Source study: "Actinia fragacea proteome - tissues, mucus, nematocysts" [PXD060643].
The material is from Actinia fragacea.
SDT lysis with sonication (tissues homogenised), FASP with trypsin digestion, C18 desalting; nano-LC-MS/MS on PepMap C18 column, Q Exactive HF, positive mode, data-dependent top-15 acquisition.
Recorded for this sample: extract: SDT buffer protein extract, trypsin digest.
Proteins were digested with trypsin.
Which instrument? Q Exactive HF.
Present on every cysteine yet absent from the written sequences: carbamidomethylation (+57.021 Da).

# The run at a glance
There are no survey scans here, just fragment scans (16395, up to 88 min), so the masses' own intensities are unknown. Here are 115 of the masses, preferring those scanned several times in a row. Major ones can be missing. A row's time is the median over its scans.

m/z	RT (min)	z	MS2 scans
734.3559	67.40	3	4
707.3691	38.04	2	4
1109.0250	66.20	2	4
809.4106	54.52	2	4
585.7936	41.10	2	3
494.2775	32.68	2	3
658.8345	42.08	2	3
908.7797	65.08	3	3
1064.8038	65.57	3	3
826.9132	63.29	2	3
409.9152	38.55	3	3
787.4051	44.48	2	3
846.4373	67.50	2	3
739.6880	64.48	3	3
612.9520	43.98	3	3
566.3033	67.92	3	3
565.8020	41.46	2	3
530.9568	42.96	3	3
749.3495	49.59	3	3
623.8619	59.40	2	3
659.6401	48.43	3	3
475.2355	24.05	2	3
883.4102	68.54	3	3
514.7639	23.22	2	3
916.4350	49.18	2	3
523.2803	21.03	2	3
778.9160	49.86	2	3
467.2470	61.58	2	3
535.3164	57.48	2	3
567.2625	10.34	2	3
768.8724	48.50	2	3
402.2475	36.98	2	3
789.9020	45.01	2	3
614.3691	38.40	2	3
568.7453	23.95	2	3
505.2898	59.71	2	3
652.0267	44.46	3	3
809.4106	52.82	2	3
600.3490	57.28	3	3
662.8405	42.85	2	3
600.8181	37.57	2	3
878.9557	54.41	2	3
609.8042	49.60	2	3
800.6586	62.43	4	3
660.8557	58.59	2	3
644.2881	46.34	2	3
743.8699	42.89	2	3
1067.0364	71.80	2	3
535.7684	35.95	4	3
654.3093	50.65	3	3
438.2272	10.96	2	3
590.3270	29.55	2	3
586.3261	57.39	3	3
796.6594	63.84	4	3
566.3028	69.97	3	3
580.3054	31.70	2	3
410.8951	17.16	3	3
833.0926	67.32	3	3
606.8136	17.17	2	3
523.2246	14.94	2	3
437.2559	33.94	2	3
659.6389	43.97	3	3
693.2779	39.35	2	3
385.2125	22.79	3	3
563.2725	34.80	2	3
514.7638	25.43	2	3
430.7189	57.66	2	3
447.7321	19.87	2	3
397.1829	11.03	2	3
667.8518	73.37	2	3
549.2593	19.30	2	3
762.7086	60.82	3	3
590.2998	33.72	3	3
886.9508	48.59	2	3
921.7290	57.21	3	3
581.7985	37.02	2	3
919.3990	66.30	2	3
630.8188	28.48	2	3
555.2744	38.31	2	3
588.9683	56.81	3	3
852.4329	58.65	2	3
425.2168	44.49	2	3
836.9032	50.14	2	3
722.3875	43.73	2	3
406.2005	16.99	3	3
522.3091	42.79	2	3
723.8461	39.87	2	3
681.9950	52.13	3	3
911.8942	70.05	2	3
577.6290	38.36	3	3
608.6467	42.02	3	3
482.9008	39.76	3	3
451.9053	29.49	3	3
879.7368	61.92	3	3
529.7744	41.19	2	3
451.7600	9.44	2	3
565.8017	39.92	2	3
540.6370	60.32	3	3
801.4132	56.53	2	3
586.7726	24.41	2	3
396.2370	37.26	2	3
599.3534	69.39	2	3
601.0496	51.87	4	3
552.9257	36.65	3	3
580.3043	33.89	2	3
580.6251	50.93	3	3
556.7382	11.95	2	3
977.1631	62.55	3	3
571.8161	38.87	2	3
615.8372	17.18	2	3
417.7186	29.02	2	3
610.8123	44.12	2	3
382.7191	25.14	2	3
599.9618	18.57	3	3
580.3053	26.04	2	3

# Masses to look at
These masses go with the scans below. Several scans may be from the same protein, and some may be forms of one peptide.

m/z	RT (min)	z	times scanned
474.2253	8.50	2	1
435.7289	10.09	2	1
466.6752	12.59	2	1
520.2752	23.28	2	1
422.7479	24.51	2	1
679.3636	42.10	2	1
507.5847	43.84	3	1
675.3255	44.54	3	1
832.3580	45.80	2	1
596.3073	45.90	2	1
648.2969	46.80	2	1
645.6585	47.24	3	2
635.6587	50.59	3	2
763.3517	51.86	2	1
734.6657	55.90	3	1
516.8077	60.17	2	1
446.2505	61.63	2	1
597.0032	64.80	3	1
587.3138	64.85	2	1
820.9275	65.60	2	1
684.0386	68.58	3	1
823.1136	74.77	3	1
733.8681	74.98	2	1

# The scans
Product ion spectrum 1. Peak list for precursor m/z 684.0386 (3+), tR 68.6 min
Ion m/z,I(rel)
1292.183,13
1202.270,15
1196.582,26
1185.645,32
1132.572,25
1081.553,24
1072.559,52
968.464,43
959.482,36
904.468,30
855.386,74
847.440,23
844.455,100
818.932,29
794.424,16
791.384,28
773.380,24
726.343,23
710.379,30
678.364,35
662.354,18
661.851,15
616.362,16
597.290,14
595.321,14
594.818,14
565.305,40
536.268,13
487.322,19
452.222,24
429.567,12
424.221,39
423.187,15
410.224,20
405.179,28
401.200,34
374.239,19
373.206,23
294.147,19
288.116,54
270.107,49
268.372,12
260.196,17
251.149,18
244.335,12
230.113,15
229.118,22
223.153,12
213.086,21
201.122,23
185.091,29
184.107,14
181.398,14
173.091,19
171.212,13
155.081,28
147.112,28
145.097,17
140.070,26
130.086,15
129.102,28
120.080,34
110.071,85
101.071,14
What each peak is: nothing assigned
Leading candidate: no peptide assigned

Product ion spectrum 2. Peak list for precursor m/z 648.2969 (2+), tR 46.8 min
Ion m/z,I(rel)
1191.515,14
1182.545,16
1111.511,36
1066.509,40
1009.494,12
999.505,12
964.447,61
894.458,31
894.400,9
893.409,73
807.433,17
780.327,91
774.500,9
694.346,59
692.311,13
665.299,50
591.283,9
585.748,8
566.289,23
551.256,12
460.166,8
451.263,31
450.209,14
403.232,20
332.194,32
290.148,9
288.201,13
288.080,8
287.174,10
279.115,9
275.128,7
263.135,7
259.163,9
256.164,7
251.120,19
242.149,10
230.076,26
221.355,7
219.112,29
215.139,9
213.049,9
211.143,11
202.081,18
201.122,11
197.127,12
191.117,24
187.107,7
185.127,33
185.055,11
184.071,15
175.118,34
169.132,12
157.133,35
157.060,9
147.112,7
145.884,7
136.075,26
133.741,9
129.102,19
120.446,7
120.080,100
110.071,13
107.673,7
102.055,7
What each peak is: 175.118 -> y1; 288.201 -> y2; 451.263 -> y3; 566.289 -> y4; 694.346 -> y5; 807.433 -> y6; 894.458 -> y7; 1009.494 -> y8; 1066.509 -> y9; 230.076 -> b2; 213.049 -> b2-NH3; 202.081 -> a2; 288.080 -> internal-DGD; 136.075 -> Y immonium
Leading candidate: NDGDSIQDYLR
Probability correct: 99%

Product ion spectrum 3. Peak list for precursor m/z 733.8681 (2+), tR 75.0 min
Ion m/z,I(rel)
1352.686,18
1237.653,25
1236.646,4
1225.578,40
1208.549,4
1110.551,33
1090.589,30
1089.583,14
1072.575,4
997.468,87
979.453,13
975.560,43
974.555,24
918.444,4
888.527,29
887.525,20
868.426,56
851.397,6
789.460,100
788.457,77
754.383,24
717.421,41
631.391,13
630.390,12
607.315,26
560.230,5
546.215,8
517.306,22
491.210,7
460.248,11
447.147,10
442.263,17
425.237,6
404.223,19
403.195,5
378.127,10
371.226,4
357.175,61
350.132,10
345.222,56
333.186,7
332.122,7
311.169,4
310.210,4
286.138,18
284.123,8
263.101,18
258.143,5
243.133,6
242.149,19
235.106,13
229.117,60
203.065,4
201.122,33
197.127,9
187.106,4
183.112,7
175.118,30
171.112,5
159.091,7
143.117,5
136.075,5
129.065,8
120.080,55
What each peak is: 175.118 -> y1; 345.222 -> y3; 460.248 -> y4; 607.315 -> y5; 754.383 -> y6; 868.426 -> y7; 997.468 -> y8; 1110.551 -> y9; 1225.578 -> y10; 129.065 -> b2; 242.149 -> b3; 357.175 -> b4; 851.397 -> y7-NH3; 979.453 -> y8-H2O; 1208.549 -> y10-NH3; 286.138 -> internal-GLD; 120.080 -> F immonium
Leading candidate: AGLDIENFFDGIR
Probability correct: 99%

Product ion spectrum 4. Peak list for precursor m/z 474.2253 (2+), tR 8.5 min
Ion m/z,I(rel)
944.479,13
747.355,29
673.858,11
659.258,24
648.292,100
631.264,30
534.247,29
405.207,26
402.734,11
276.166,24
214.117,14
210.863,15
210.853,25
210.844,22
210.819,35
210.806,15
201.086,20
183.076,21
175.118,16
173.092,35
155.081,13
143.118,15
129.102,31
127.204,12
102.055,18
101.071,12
What each peak is: 175.118 -> y1; 276.166 -> y2; 405.207 -> y3; 534.247 -> y4; 648.292 -> y5; 747.355 -> y6; 201.086 -> b2; 631.264 -> y5-NH3; 183.076 -> b2-H2O; 102.055 -> a1; 173.092 -> a2; 214.117 -> internal-VN
Leading candidate: EAVNEETR
Probability correct: 99%

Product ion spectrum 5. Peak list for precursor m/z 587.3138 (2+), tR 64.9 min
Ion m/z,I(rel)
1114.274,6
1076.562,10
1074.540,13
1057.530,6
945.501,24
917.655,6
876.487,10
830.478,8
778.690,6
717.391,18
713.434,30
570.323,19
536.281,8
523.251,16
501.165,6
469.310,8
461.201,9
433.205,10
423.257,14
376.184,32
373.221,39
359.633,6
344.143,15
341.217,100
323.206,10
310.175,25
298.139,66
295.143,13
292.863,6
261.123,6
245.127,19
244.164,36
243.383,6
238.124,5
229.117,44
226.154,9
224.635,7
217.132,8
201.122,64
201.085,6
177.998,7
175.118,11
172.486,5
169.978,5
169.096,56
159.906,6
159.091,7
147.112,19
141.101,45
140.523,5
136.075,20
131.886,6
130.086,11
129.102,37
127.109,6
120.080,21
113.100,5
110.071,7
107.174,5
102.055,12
What each peak is: 147.112 -> y1; 244.164 -> y2; 341.217 -> y3; 469.310 -> y4; 713.434 -> y6; 876.487 -> y7; 1076.562 -> y9; 169.096 -> b2; 298.139 -> b3; 461.201 -> b4; 129.102 -> y1-H2O; 130.086 -> y1-NH3; 226.154 -> y2-H2O; 323.206 -> y3-H2O; 141.101 -> a2; 433.205 -> a4; 201.085 -> internal-AE; 217.132 -> internal-PF-CO; 245.127 -> internal-PF; 261.123 -> internal-YP; 373.221 -> internal-PFK; 536.281 -> internal-YPFK; 102.055 -> E immonium; 120.080 -> F immonium; 136.075 -> Y immonium
Leading candidate: PAEYPFKPPK
Probability correct: 90%

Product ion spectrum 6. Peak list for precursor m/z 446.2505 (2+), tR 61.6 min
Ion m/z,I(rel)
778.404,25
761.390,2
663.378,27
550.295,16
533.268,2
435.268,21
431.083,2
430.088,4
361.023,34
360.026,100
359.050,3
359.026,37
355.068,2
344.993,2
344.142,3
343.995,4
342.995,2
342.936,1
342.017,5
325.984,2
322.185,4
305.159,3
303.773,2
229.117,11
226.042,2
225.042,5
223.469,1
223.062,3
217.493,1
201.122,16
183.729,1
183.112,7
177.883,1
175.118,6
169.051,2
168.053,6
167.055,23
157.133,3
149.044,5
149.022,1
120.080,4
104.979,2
What each peak is: 175.118 -> y1; 322.185 -> y2; 435.268 -> y3; 663.378 -> y5; 229.117 -> b2; 344.142 -> b3; 305.159 -> y2-NH3; 201.122 -> a2; 120.080 -> F immonium
Leading candidate: DLDIIFR
Probability correct: 95%

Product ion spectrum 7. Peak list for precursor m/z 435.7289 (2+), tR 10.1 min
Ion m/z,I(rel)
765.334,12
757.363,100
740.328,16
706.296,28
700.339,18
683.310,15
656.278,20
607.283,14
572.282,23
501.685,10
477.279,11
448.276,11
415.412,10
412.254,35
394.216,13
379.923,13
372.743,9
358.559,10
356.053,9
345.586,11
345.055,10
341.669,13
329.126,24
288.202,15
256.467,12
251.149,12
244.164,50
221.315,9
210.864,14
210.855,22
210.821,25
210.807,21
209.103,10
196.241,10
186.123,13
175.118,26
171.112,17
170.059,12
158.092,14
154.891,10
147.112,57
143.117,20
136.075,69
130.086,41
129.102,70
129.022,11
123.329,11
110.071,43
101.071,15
What each peak is: 147.112 -> y1; 244.164 -> y2; 412.254 -> y4; 572.282 -> y5; 700.339 -> y6; 757.363 -> y7; 171.112 -> b2; 129.102 -> y1-H2O; 130.086 -> y1-NH3; 683.310 -> y6-NH3; 143.117 -> a2; 329.126 -> internal-CPA; 101.071 -> Q immonium
Leading candidate: LGQCPAPK
Probability correct: 99%

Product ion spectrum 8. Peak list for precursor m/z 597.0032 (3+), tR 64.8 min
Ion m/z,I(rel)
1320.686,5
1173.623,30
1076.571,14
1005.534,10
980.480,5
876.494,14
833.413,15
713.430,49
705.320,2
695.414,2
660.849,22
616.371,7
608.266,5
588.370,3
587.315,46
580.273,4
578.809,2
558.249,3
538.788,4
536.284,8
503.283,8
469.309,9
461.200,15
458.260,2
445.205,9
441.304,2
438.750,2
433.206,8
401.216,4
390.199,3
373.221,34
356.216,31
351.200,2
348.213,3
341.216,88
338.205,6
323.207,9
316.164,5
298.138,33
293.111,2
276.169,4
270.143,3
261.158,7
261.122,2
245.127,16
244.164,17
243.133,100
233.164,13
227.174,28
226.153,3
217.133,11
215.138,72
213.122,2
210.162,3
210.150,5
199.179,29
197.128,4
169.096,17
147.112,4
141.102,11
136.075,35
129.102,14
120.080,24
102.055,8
Relative to scan 5, this peptide measures about 615.37 Da heavier. Recurring here: that scan's y1, y2, y3 and y7. Moved by the same mass: that scan's b4 to 1076.571 (b9 here).
What each peak is: 147.112 -> y1; 244.164 -> y2; 341.216 -> y3; 876.494 -> y7; 438.750 -> y7²⁺; 1005.534 -> y8; 538.788 -> y9²⁺; 587.315 -> y10²⁺; 660.849 -> y11²⁺; 243.133 -> b2; 356.216 -> b3; 616.371 -> b5; 1076.571 -> b9; 1173.623 -> b10; 1320.686 -> b11; 129.102 -> y1-H2O; 226.153 -> y2-H2O; 323.207 -> y3-H2O; 578.809 -> y10-NH3²⁺; 338.205 -> b3-H2O; 695.414 -> b6-H2O; 215.138 -> a2; 588.370 -> a5; 141.102 -> internal-PA-CO; 169.096 -> internal-PA; 199.179 -> internal-II-CO; 217.133 -> internal-FP-CO; 227.174 -> internal-II; 233.164 -> internal-IF-CO; 245.127 -> internal-FP; 261.122 -> internal-YP; 261.158 -> internal-IF; 276.169 -> internal-FK; 293.111 -> internal-EY; 298.138 -> internal-PAE; 316.164 -> internal-FPA; 373.221 -> internal-PFK; 445.205 -> internal-FPAE; 461.200 -> internal-PAEY; 503.283 -> internal-EIIF; 536.284 -> internal-YPFK; 558.249 -> internal-PAEYP; 705.320 -> internal-PAEYPF; 102.055 -> E immonium; 120.080 -> F immonium; 136.075 -> Y immonium
Leading candidate: IEIIFPAEYPFKPPK
Probability correct: 99%

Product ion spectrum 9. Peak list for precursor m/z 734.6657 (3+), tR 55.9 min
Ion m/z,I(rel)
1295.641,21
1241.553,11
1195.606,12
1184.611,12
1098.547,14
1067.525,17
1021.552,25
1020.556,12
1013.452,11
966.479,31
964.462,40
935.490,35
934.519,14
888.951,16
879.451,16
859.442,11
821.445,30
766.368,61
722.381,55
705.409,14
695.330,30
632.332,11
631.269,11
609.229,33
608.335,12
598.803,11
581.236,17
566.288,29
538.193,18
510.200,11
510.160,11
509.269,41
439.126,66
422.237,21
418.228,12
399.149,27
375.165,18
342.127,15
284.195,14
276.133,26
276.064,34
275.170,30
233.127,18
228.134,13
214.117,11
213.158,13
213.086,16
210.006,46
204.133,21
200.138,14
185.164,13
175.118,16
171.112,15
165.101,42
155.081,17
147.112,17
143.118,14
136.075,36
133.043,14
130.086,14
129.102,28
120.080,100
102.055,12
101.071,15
What each peak is: nothing assigned
Leading candidate: not identified

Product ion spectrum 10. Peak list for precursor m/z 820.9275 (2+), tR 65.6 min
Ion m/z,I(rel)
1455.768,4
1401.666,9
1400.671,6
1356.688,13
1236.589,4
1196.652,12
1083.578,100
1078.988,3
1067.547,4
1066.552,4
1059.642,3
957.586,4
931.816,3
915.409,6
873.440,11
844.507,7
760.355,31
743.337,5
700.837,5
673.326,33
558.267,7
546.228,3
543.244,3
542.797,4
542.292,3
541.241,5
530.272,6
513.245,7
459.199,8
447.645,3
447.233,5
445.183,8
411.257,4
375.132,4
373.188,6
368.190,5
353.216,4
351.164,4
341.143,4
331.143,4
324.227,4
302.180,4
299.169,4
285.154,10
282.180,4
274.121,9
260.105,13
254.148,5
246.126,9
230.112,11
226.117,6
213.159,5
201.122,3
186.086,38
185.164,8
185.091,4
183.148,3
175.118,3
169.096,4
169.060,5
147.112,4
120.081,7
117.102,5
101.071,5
What each peak is: 147.112 -> y1; 447.233 -> y3; 673.326 -> y5; 760.355 -> y6; 873.440 -> y7; 1083.578 -> y9; 542.292 -> y9²⁺; 1196.652 -> y10; 1356.688 -> y11; 1455.768 -> y12; 186.086 -> b2; 285.154 -> b3; 445.183 -> b4; 558.267 -> b5; 743.337 -> y6-NH3; 1066.552 -> y9-NH3; 169.060 -> b2-NH3; 541.241 -> b5-NH3; 530.272 -> a5; 185.091 -> internal-SP; 201.122 -> internal-IS; 246.126 -> internal-CL-CO; 260.105 -> internal-VC; 274.121 -> internal-CL; 324.227 -> internal-LPI; 341.143 -> internal-PEN; 373.188 -> internal-VCL; 411.257 -> internal-PIIS; 101.071 -> Q immonium; 542.797 -> y9²⁺ 13C; 1067.547 -> y9-NH3 13C
Leading candidate: GQVCLPIISPENWK
Probability correct: 99%

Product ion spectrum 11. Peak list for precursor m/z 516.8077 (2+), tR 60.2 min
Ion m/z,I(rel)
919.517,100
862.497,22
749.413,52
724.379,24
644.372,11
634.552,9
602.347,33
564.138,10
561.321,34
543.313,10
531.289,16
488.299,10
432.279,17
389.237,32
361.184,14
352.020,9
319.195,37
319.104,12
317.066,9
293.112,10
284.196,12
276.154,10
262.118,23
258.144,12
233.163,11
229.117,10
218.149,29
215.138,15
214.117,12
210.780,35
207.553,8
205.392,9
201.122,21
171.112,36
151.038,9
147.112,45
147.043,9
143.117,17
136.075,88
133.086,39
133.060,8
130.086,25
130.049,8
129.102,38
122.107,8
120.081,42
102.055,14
What each peak is: 147.112 -> y1; 276.154 -> y2; 389.237 -> y3; 602.347 -> y5; 749.413 -> y6; 862.497 -> y7; 919.517 -> y8; 171.112 -> b2; 284.196 -> b3; 644.372 -> b6; 129.102 -> y1-H2O; 130.086 -> y1-NH3; 258.144 -> y2-H2O; 143.117 -> a2; 214.117 -> internal-NV; 262.118 -> internal-FN; 361.184 -> internal-FNV; 102.055 -> E immonium; 120.081 -> F immonium
Leading candidate: IGLFNVLEK
Probability correct: 99%

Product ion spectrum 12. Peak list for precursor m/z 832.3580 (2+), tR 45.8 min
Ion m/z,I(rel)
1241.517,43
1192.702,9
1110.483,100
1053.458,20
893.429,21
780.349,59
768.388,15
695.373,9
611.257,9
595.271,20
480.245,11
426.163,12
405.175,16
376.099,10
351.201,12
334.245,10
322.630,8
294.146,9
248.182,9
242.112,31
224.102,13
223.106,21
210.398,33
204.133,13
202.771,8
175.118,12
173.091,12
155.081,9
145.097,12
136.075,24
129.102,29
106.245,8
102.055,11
What each peak is: 204.133 -> y2; 351.201 -> y3; 480.245 -> y4; 595.271 -> y5; 780.349 -> y7; 893.429 -> y8; 1053.458 -> y9; 1110.483 -> y10; 1241.517 -> y11; 173.091 -> b2; 129.102 -> y1-H2O; 155.081 -> b2-H2O; 242.112 -> b3-H2O; 405.175 -> b4-H2O; 145.097 -> a2; 102.055 -> E immonium; 136.075 -> Y immonium
Leading candidate: ATSYMGCIGQDEFGK
Probability correct: 99%

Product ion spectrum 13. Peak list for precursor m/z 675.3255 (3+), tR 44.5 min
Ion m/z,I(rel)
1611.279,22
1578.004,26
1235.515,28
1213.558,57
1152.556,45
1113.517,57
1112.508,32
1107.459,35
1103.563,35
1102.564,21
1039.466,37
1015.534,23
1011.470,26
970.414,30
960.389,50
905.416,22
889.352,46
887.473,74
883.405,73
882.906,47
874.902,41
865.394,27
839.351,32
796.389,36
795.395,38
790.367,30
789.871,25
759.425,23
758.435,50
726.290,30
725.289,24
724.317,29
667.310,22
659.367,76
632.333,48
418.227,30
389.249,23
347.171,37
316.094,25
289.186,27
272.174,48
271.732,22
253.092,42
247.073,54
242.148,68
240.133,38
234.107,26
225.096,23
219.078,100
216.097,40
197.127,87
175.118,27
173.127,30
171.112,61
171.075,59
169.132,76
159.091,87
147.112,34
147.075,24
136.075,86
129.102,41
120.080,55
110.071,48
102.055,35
What each peak is: 175.118 -> y1; 389.249 -> y3; 632.333 -> y5; 795.395 -> y6; 1112.508 -> y9; 1213.558 -> y10; 789.871 -> y13²⁺; 882.906 -> y14²⁺; 1011.470 -> b9; 667.310 -> y11-NH3²⁺; 724.317 -> y12-H2O²⁺; 240.133 -> b3-H2O; 102.055 -> E immonium; 110.071 -> H immonium; 136.075 -> Y immonium; 159.091 -> W immonium; 790.367 -> y13²⁺ 13C; 883.405 -> y14²⁺ 13C; 1113.517 -> y9 13C
Leading candidate: GSIWIDHTTTDYNETIR via the M+2 peak
Probability correct: 99%

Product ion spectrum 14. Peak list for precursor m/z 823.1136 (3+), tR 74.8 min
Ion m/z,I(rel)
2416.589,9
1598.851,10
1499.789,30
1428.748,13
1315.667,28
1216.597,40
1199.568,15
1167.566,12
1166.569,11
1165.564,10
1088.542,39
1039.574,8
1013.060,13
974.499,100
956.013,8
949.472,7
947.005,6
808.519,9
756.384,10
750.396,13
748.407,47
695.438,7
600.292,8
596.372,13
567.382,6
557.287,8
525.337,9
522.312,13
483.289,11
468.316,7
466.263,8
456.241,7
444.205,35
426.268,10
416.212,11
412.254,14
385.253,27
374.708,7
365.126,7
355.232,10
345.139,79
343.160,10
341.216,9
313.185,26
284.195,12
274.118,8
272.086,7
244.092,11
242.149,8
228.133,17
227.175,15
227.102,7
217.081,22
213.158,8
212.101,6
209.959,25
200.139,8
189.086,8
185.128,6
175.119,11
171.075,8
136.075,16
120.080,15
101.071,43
What each peak is: 175.119 -> y1; 385.253 -> y3; 522.312 -> y4; 748.407 -> y6; 374.708 -> y6²⁺; 974.499 -> y8; 1088.542 -> y9; 1216.597 -> y10; 1315.667 -> y11; 1428.748 -> y12; 1499.789 -> y13; 750.396 -> y13²⁺; 1598.851 -> y14; 956.013 -> y17²⁺; 217.081 -> b2; 345.139 -> b3; 444.205 -> b4; 557.287 -> b5; 756.384 -> b7; 1039.574 -> b10; 1199.568 -> y10-NH3; 600.292 -> y10-NH3²⁺; 947.005 -> y17-H2O²⁺; 189.086 -> a2; 416.212 -> a4; 185.128 -> internal-AL; 200.139 -> internal-QV-CO; 212.101 -> internal-NP; 213.158 -> internal-VI; 227.102 -> internal-PE; 228.133 -> internal-QV; 242.149 -> internal-IQ; 244.092 -> internal-DQ; 284.195 -> internal-ALV; 313.185 -> internal-IQA; 341.216 -> internal-QVI; 343.160 -> internal-DQV; 355.232 -> internal-ALVA; 412.254 -> internal-VIQA; 426.268 -> internal-IQAL; 456.241 -> internal-DQVI; 101.071 -> Q immonium
Leading candidate: TDQVIQALVALVQNPEPEHPLR
Probability correct: 99%

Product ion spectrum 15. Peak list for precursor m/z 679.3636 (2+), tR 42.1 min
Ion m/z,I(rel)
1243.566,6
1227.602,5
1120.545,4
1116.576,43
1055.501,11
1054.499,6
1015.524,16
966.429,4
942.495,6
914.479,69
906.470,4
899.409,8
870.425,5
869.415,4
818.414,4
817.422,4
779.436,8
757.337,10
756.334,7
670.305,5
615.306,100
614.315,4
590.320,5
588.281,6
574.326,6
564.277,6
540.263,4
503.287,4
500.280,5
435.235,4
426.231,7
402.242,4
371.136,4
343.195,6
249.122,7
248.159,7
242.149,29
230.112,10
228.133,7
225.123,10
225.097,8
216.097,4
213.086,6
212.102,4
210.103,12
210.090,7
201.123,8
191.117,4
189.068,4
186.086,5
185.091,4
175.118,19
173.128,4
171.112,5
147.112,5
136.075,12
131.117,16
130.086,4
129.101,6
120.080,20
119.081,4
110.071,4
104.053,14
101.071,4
What each peak is: 175.118 -> y1; 503.287 -> y4; 574.326 -> y5; 817.422 -> y7; 914.479 -> y8; 1015.524 -> y9; 1116.576 -> y10; 242.149 -> b2; 343.195 -> b3; 1227.602 -> y11-NH3; 614.315 -> y11-NH3²⁺; 225.123 -> b2-NH3; 426.231 -> b4-H2O; 101.071 -> Q immonium
Leading candidate: IQTTPGWANTLR
Probability correct: 99%

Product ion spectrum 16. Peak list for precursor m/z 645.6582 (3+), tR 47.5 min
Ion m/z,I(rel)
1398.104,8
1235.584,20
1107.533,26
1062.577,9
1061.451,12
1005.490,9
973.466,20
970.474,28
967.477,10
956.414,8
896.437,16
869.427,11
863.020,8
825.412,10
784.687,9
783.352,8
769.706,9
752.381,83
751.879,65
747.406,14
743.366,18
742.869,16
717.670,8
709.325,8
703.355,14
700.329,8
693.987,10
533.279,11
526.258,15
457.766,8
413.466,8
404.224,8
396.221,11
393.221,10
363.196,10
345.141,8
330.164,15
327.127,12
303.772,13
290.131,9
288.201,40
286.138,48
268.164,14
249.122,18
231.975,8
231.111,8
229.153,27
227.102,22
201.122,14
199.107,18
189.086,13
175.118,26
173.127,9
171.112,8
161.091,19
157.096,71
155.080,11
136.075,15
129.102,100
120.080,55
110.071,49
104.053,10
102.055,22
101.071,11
What each peak is: 175.118 -> y1; 363.196 -> y3; 526.258 -> y4; 869.427 -> y7; 970.474 -> y8; 1107.533 -> y9; 1235.584 -> y10; 703.355 -> y12²⁺; 751.879 -> y13²⁺; 825.412 -> y14²⁺; 157.096 -> b2; 286.138 -> b3; 742.869 -> y13-H2O²⁺; 743.366 -> y13-NH3²⁺; 129.102 -> a2; 155.080 -> internal-PG; 161.091 -> internal-TS-CO; 171.112 -> internal-GI; 189.086 -> internal-TS; 268.164 -> internal-PGI; 396.221 -> internal-PGIQ; 533.279 -> internal-PGIQH; 101.071 -> Q immonium; 102.055 -> E immonium; 110.071 -> H immonium; 120.080 -> F immonium; 136.075 -> Y immonium; 752.381 -> y13²⁺ 13C
Leading candidate: GVEFPGIQHTTEIYTSR
Probability correct: 99%

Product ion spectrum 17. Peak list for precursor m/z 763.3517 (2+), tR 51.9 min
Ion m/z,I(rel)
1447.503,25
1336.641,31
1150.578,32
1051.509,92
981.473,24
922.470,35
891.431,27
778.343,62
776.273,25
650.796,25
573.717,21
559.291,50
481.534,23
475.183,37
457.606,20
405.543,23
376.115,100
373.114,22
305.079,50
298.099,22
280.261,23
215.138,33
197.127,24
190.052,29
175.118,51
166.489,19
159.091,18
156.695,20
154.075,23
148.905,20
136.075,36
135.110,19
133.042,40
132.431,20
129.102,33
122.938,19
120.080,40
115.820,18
What each peak is: 175.118 -> y1; 559.291 -> y5; 922.470 -> y8; 1051.509 -> y9; 1150.578 -> y10; 1336.641 -> y12; 190.052 -> b1; 305.079 -> b2; 376.115 -> b3; 475.183 -> b4; 136.075 -> Y immonium
Leading candidate: (+42.01)-M(+15.99)DAVEYSIGVNNR
Probability correct: 99%

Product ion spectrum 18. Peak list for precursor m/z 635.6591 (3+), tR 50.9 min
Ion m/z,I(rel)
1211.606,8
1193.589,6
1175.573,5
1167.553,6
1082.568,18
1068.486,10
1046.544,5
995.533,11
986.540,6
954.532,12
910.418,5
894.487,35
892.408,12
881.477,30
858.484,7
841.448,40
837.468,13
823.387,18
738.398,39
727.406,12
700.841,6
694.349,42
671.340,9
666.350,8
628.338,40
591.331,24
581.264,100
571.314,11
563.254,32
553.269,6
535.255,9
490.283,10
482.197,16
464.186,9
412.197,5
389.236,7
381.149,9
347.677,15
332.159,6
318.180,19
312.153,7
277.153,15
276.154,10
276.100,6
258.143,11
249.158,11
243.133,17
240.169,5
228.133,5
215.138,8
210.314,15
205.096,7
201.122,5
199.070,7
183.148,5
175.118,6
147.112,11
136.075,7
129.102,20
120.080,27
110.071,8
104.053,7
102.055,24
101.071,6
What each peak is: nothing assigned
Leading candidate: unassigned

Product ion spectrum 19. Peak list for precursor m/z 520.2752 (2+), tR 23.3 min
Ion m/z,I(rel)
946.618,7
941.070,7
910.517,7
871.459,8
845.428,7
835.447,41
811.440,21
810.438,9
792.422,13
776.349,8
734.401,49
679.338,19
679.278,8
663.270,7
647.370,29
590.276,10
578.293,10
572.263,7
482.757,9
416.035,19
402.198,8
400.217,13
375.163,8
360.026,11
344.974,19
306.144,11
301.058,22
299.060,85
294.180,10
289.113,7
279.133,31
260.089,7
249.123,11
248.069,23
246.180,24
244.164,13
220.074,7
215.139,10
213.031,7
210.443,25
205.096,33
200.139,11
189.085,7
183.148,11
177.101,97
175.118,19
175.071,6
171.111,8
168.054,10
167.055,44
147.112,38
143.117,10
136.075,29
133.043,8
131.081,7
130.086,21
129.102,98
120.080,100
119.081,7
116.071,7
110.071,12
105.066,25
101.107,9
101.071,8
What each peak is: 147.112 -> y1; 246.180 -> y2; 647.370 -> y6; 734.401 -> y7; 835.447 -> y8; 205.096 -> b2; 306.144 -> b3; 129.102 -> y1-H2O; 130.086 -> y1-NH3; 482.757 -> y9-H2O²⁺; 375.163 -> b4-H2O; 663.270 -> b7-H2O; 776.349 -> b8-H2O; 177.101 -> a2; 289.113 -> internal-SSN; 402.198 -> internal-SSNI; 101.107 -> K immonium; 120.080 -> F immonium
Leading candidate: GFTSSSNIVK
Probability correct: 99%

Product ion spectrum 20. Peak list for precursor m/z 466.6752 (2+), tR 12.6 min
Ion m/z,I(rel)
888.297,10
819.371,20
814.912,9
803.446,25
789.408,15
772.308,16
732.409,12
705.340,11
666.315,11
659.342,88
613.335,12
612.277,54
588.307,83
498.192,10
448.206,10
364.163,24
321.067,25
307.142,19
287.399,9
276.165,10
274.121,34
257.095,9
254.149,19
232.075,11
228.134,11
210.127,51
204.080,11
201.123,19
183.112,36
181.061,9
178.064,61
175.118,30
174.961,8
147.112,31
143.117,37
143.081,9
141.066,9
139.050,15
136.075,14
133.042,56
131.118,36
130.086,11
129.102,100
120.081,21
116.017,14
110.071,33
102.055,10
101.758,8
What each peak is: 147.112 -> y1; 307.142 -> y2; 364.163 -> y3; 612.277 -> y5; 772.308 -> y6; 321.067 -> b2; 129.102 -> y1-H2O; 130.086 -> y1-NH3; 133.042 -> a1; 120.081 -> F immonium
Leading candidate: CCFTGCK
Probability correct: 98%

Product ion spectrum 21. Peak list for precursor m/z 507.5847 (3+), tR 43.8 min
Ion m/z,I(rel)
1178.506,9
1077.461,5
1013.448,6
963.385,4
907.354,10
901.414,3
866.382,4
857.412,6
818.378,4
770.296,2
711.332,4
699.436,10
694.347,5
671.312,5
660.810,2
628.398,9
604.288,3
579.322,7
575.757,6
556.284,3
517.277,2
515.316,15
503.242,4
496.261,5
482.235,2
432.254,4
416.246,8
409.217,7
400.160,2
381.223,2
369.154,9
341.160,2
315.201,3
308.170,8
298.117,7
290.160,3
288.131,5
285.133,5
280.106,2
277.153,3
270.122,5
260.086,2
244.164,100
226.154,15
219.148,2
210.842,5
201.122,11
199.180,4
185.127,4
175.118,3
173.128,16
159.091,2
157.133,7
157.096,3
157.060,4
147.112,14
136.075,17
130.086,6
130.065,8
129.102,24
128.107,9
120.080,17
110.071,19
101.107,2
What each peak is: 147.112 -> y1; 244.164 -> y2; 503.242 -> y5; 604.288 -> y6; 866.382 -> y8; 1013.448 -> y9; 575.757 -> y10²⁺; 660.810 -> y12²⁺; 711.332 -> y13²⁺; 201.122 -> b2; 129.102 -> y1-H2O; 130.086 -> y1-NH3; 226.154 -> y2-H2O; 173.128 -> a2; 260.086 -> internal-SGD; 285.133 -> internal-HF; 308.170 -> internal-GIH; 400.160 -> internal-HFD; 409.217 -> internal-TGIH; 101.107 -> K immonium; 110.071 -> H immonium; 120.080 -> F immonium
Leading candidate: VTGIHFDFTSGDPK
Probability correct: 99%

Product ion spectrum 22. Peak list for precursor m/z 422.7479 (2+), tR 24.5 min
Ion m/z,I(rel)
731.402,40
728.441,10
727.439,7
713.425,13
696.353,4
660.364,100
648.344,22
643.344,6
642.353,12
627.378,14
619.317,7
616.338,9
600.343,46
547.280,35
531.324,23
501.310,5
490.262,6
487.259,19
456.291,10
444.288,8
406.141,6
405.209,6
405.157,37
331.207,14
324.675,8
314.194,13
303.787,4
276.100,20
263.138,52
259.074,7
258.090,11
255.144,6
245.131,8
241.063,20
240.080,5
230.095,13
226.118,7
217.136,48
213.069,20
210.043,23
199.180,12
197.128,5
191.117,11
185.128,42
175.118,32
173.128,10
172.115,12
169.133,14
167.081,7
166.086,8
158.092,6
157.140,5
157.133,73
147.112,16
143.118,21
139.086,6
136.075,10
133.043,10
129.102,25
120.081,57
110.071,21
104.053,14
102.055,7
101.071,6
What each peak is: 175.118 -> y1; 331.207 -> y3; 444.288 -> y4; 531.324 -> y5; 660.364 -> y6; 731.402 -> y7; 185.128 -> b2; 158.092 -> y1-NH3; 642.353 -> y6-H2O; 643.344 -> y6-NH3; 157.133 -> a2; 102.055 -> E immonium
Leading candidate: LAESLGVR
Probability correct: 95%

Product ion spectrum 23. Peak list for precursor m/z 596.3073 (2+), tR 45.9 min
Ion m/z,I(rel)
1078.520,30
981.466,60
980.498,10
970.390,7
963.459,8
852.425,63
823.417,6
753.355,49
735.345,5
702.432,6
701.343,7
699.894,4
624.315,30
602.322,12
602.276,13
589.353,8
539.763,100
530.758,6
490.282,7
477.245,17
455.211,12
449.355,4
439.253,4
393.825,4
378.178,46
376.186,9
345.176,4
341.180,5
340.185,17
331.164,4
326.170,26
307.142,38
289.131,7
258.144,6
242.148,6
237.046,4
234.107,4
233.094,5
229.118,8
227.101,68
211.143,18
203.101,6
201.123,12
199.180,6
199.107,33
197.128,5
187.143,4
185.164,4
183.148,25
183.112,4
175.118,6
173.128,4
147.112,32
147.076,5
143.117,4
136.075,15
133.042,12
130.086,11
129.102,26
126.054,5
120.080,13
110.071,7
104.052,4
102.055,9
What each peak is: 147.112 -> y1; 307.142 -> y2; 378.178 -> y3; 477.245 -> y4; 624.315 -> y5; 753.355 -> y6; 852.425 -> y7; 981.466 -> y8; 1078.520 -> y9; 539.763 -> y9²⁺; 211.143 -> b2; 340.185 -> b3; 439.253 -> b4; 129.102 -> y1-H2O; 130.086 -> y1-NH3; 289.131 -> y2-H2O; 735.345 -> y6-H2O; 963.459 -> y8-H2O; 530.758 -> y9-H2O²⁺; 183.148 -> a2; 199.107 -> internal-PE-CO; 201.123 -> internal-EV-CO; 227.101 -> internal-PE; 229.118 -> internal-EV; 326.170 -> internal-PEV; 376.186 -> internal-VEF; 455.211 -> internal-PEVE; 602.276 -> internal-PEVEF; 701.343 -> internal-PEVEFV; 102.055 -> E immonium; 120.080 -> F immonium; 133.042 -> C(cam) immonium
Leading candidate: LPEVEFVACK
Probability correct: 99%

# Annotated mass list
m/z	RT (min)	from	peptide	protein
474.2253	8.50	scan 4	EAVNEETR	Plasminogen activator inhibitor 1 RNA-binding protein-like isoform X1 (A0A6P8IIE3)
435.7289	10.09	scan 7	LGQCPAPK	Neurogenic locus notch homolog protein 1-like isoform X1 (A0A6P8IW82)
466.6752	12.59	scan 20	CCFTGCK	Neurogenic locus notch homolog protein 1-like isoform X1 (A0A6P8IW82)
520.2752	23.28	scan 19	GFTSSSNIVK	Coactosin-like protein (A0A6P8HQV9)
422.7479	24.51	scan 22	LAESLGVR	Uncharacterized protein LOC116300887 (A0A6P8IGA9)
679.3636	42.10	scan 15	IQTTPGWANTLR	Phosphate carrier protein, mitochondrial-like (A0A6P8IP76)
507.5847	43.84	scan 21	VTGIHFDFTSGDPK	Plasminogen activator inhibitor 1 RNA-binding protein-like isoform X1 (A0A6P8IIE3)
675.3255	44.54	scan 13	GSIWIDHTTTDYNETIR via the M+2 peak	Uncharacterized protein LOC116300887 (A0A6P8IGA9)
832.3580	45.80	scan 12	ATSYMGCIGQDEFGK	Adenosine kinase (A0A6P8IBL1)
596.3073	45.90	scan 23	LPEVEFVACK	Uncharacterized methyltransferase-like C25B8.10 isoform X1 (A0A6P8H9Y5)
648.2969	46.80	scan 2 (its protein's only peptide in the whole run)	NDGDSIQDYLR	Glutaredoxin-like (A0A6P8I2Q2) (rests on one peptide)
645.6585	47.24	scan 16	GVEFPGIQHTTEIYTSR	Uncharacterized methyltransferase-like C25B8.10 isoform X1 (A0A6P8H9Y5)
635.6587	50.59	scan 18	unassigned	-
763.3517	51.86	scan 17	(+42.01)-M(+15.99)DAVEYSIGVNNR	Plasminogen activator inhibitor 1 RNA-binding protein-like isoform X1 (A0A6P8IIE3)
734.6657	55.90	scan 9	unassigned	-
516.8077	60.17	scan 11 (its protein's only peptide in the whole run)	IGLFNVLEK	Cytochrome P450 3A1-like (A0A6P8HYV5) (rests on one peptide)
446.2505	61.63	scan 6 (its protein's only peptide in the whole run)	DLDIIFR	Uncharacterized protein LOC116305413 (A0A6P8IVY7) (rests on one peptide)
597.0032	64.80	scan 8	IEIIFPAEYPFKPPK	E2 ubiquitin-conjugating enzyme (A0A6P8I5F4)
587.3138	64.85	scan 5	PAEYPFKPPK	E2 ubiquitin-conjugating enzyme (A0A6P8I5F4)
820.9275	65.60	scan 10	GQVCLPIISPENWK	E2 ubiquitin-conjugating enzyme (A0A6P8I5F4)
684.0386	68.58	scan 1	unassigned	-
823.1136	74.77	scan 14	TDQVIQALVALVQNPEPEHPLR	E2 ubiquitin-conjugating enzyme (A0A6P8I5F4)
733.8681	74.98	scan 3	AGLDIENFFDGIR	Uncharacterized protein LOC116300887 (A0A6P8IGA9)

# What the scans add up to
- Scans 3, 13 and 22: 3 peptides of Uncharacterized protein LOC116300887 (LOC116300887, A0A6P8IGA9, Actinia tenebrosa). These scans cover residues 115-131, 135-142 and 222-234 of its 364 residues.
- Scans 4, 17 and 21: 3 peptides of Plasminogen activator inhibitor 1 RNA-binding protein-like isoform X1 (LOC116301688, A0A6P8IIE3, Actinia tenebrosa). These scans cover residues 1-13, 60-67 and 330-343 of its 402 residues.
- Scans 5, 8, 10 and 14: 4 peptides of E2 ubiquitin-conjugating enzyme (LOC116296149, A0A6P8I5F4, Actinia tenebrosa). These scans cover residues 86-100, 116-129 and 134-155 of its 186 residues.
- Scans 7 and 20: 2 peptides of Neurogenic locus notch homolog protein 1-like isoform X1 (LOC116305499, A0A6P8IW82, Actinia tenebrosa). These scans cover residues 553-560 and 695-701 of its 2347 residues.
- Scans 16 and 23: 2 peptides of Uncharacterized methyltransferase-like C25B8.10 isoform X1 (LOC116290376, A0A6P8H9Y5, Actinia tenebrosa). These scans cover residues 120-129 and 278-294 of its 299 residues.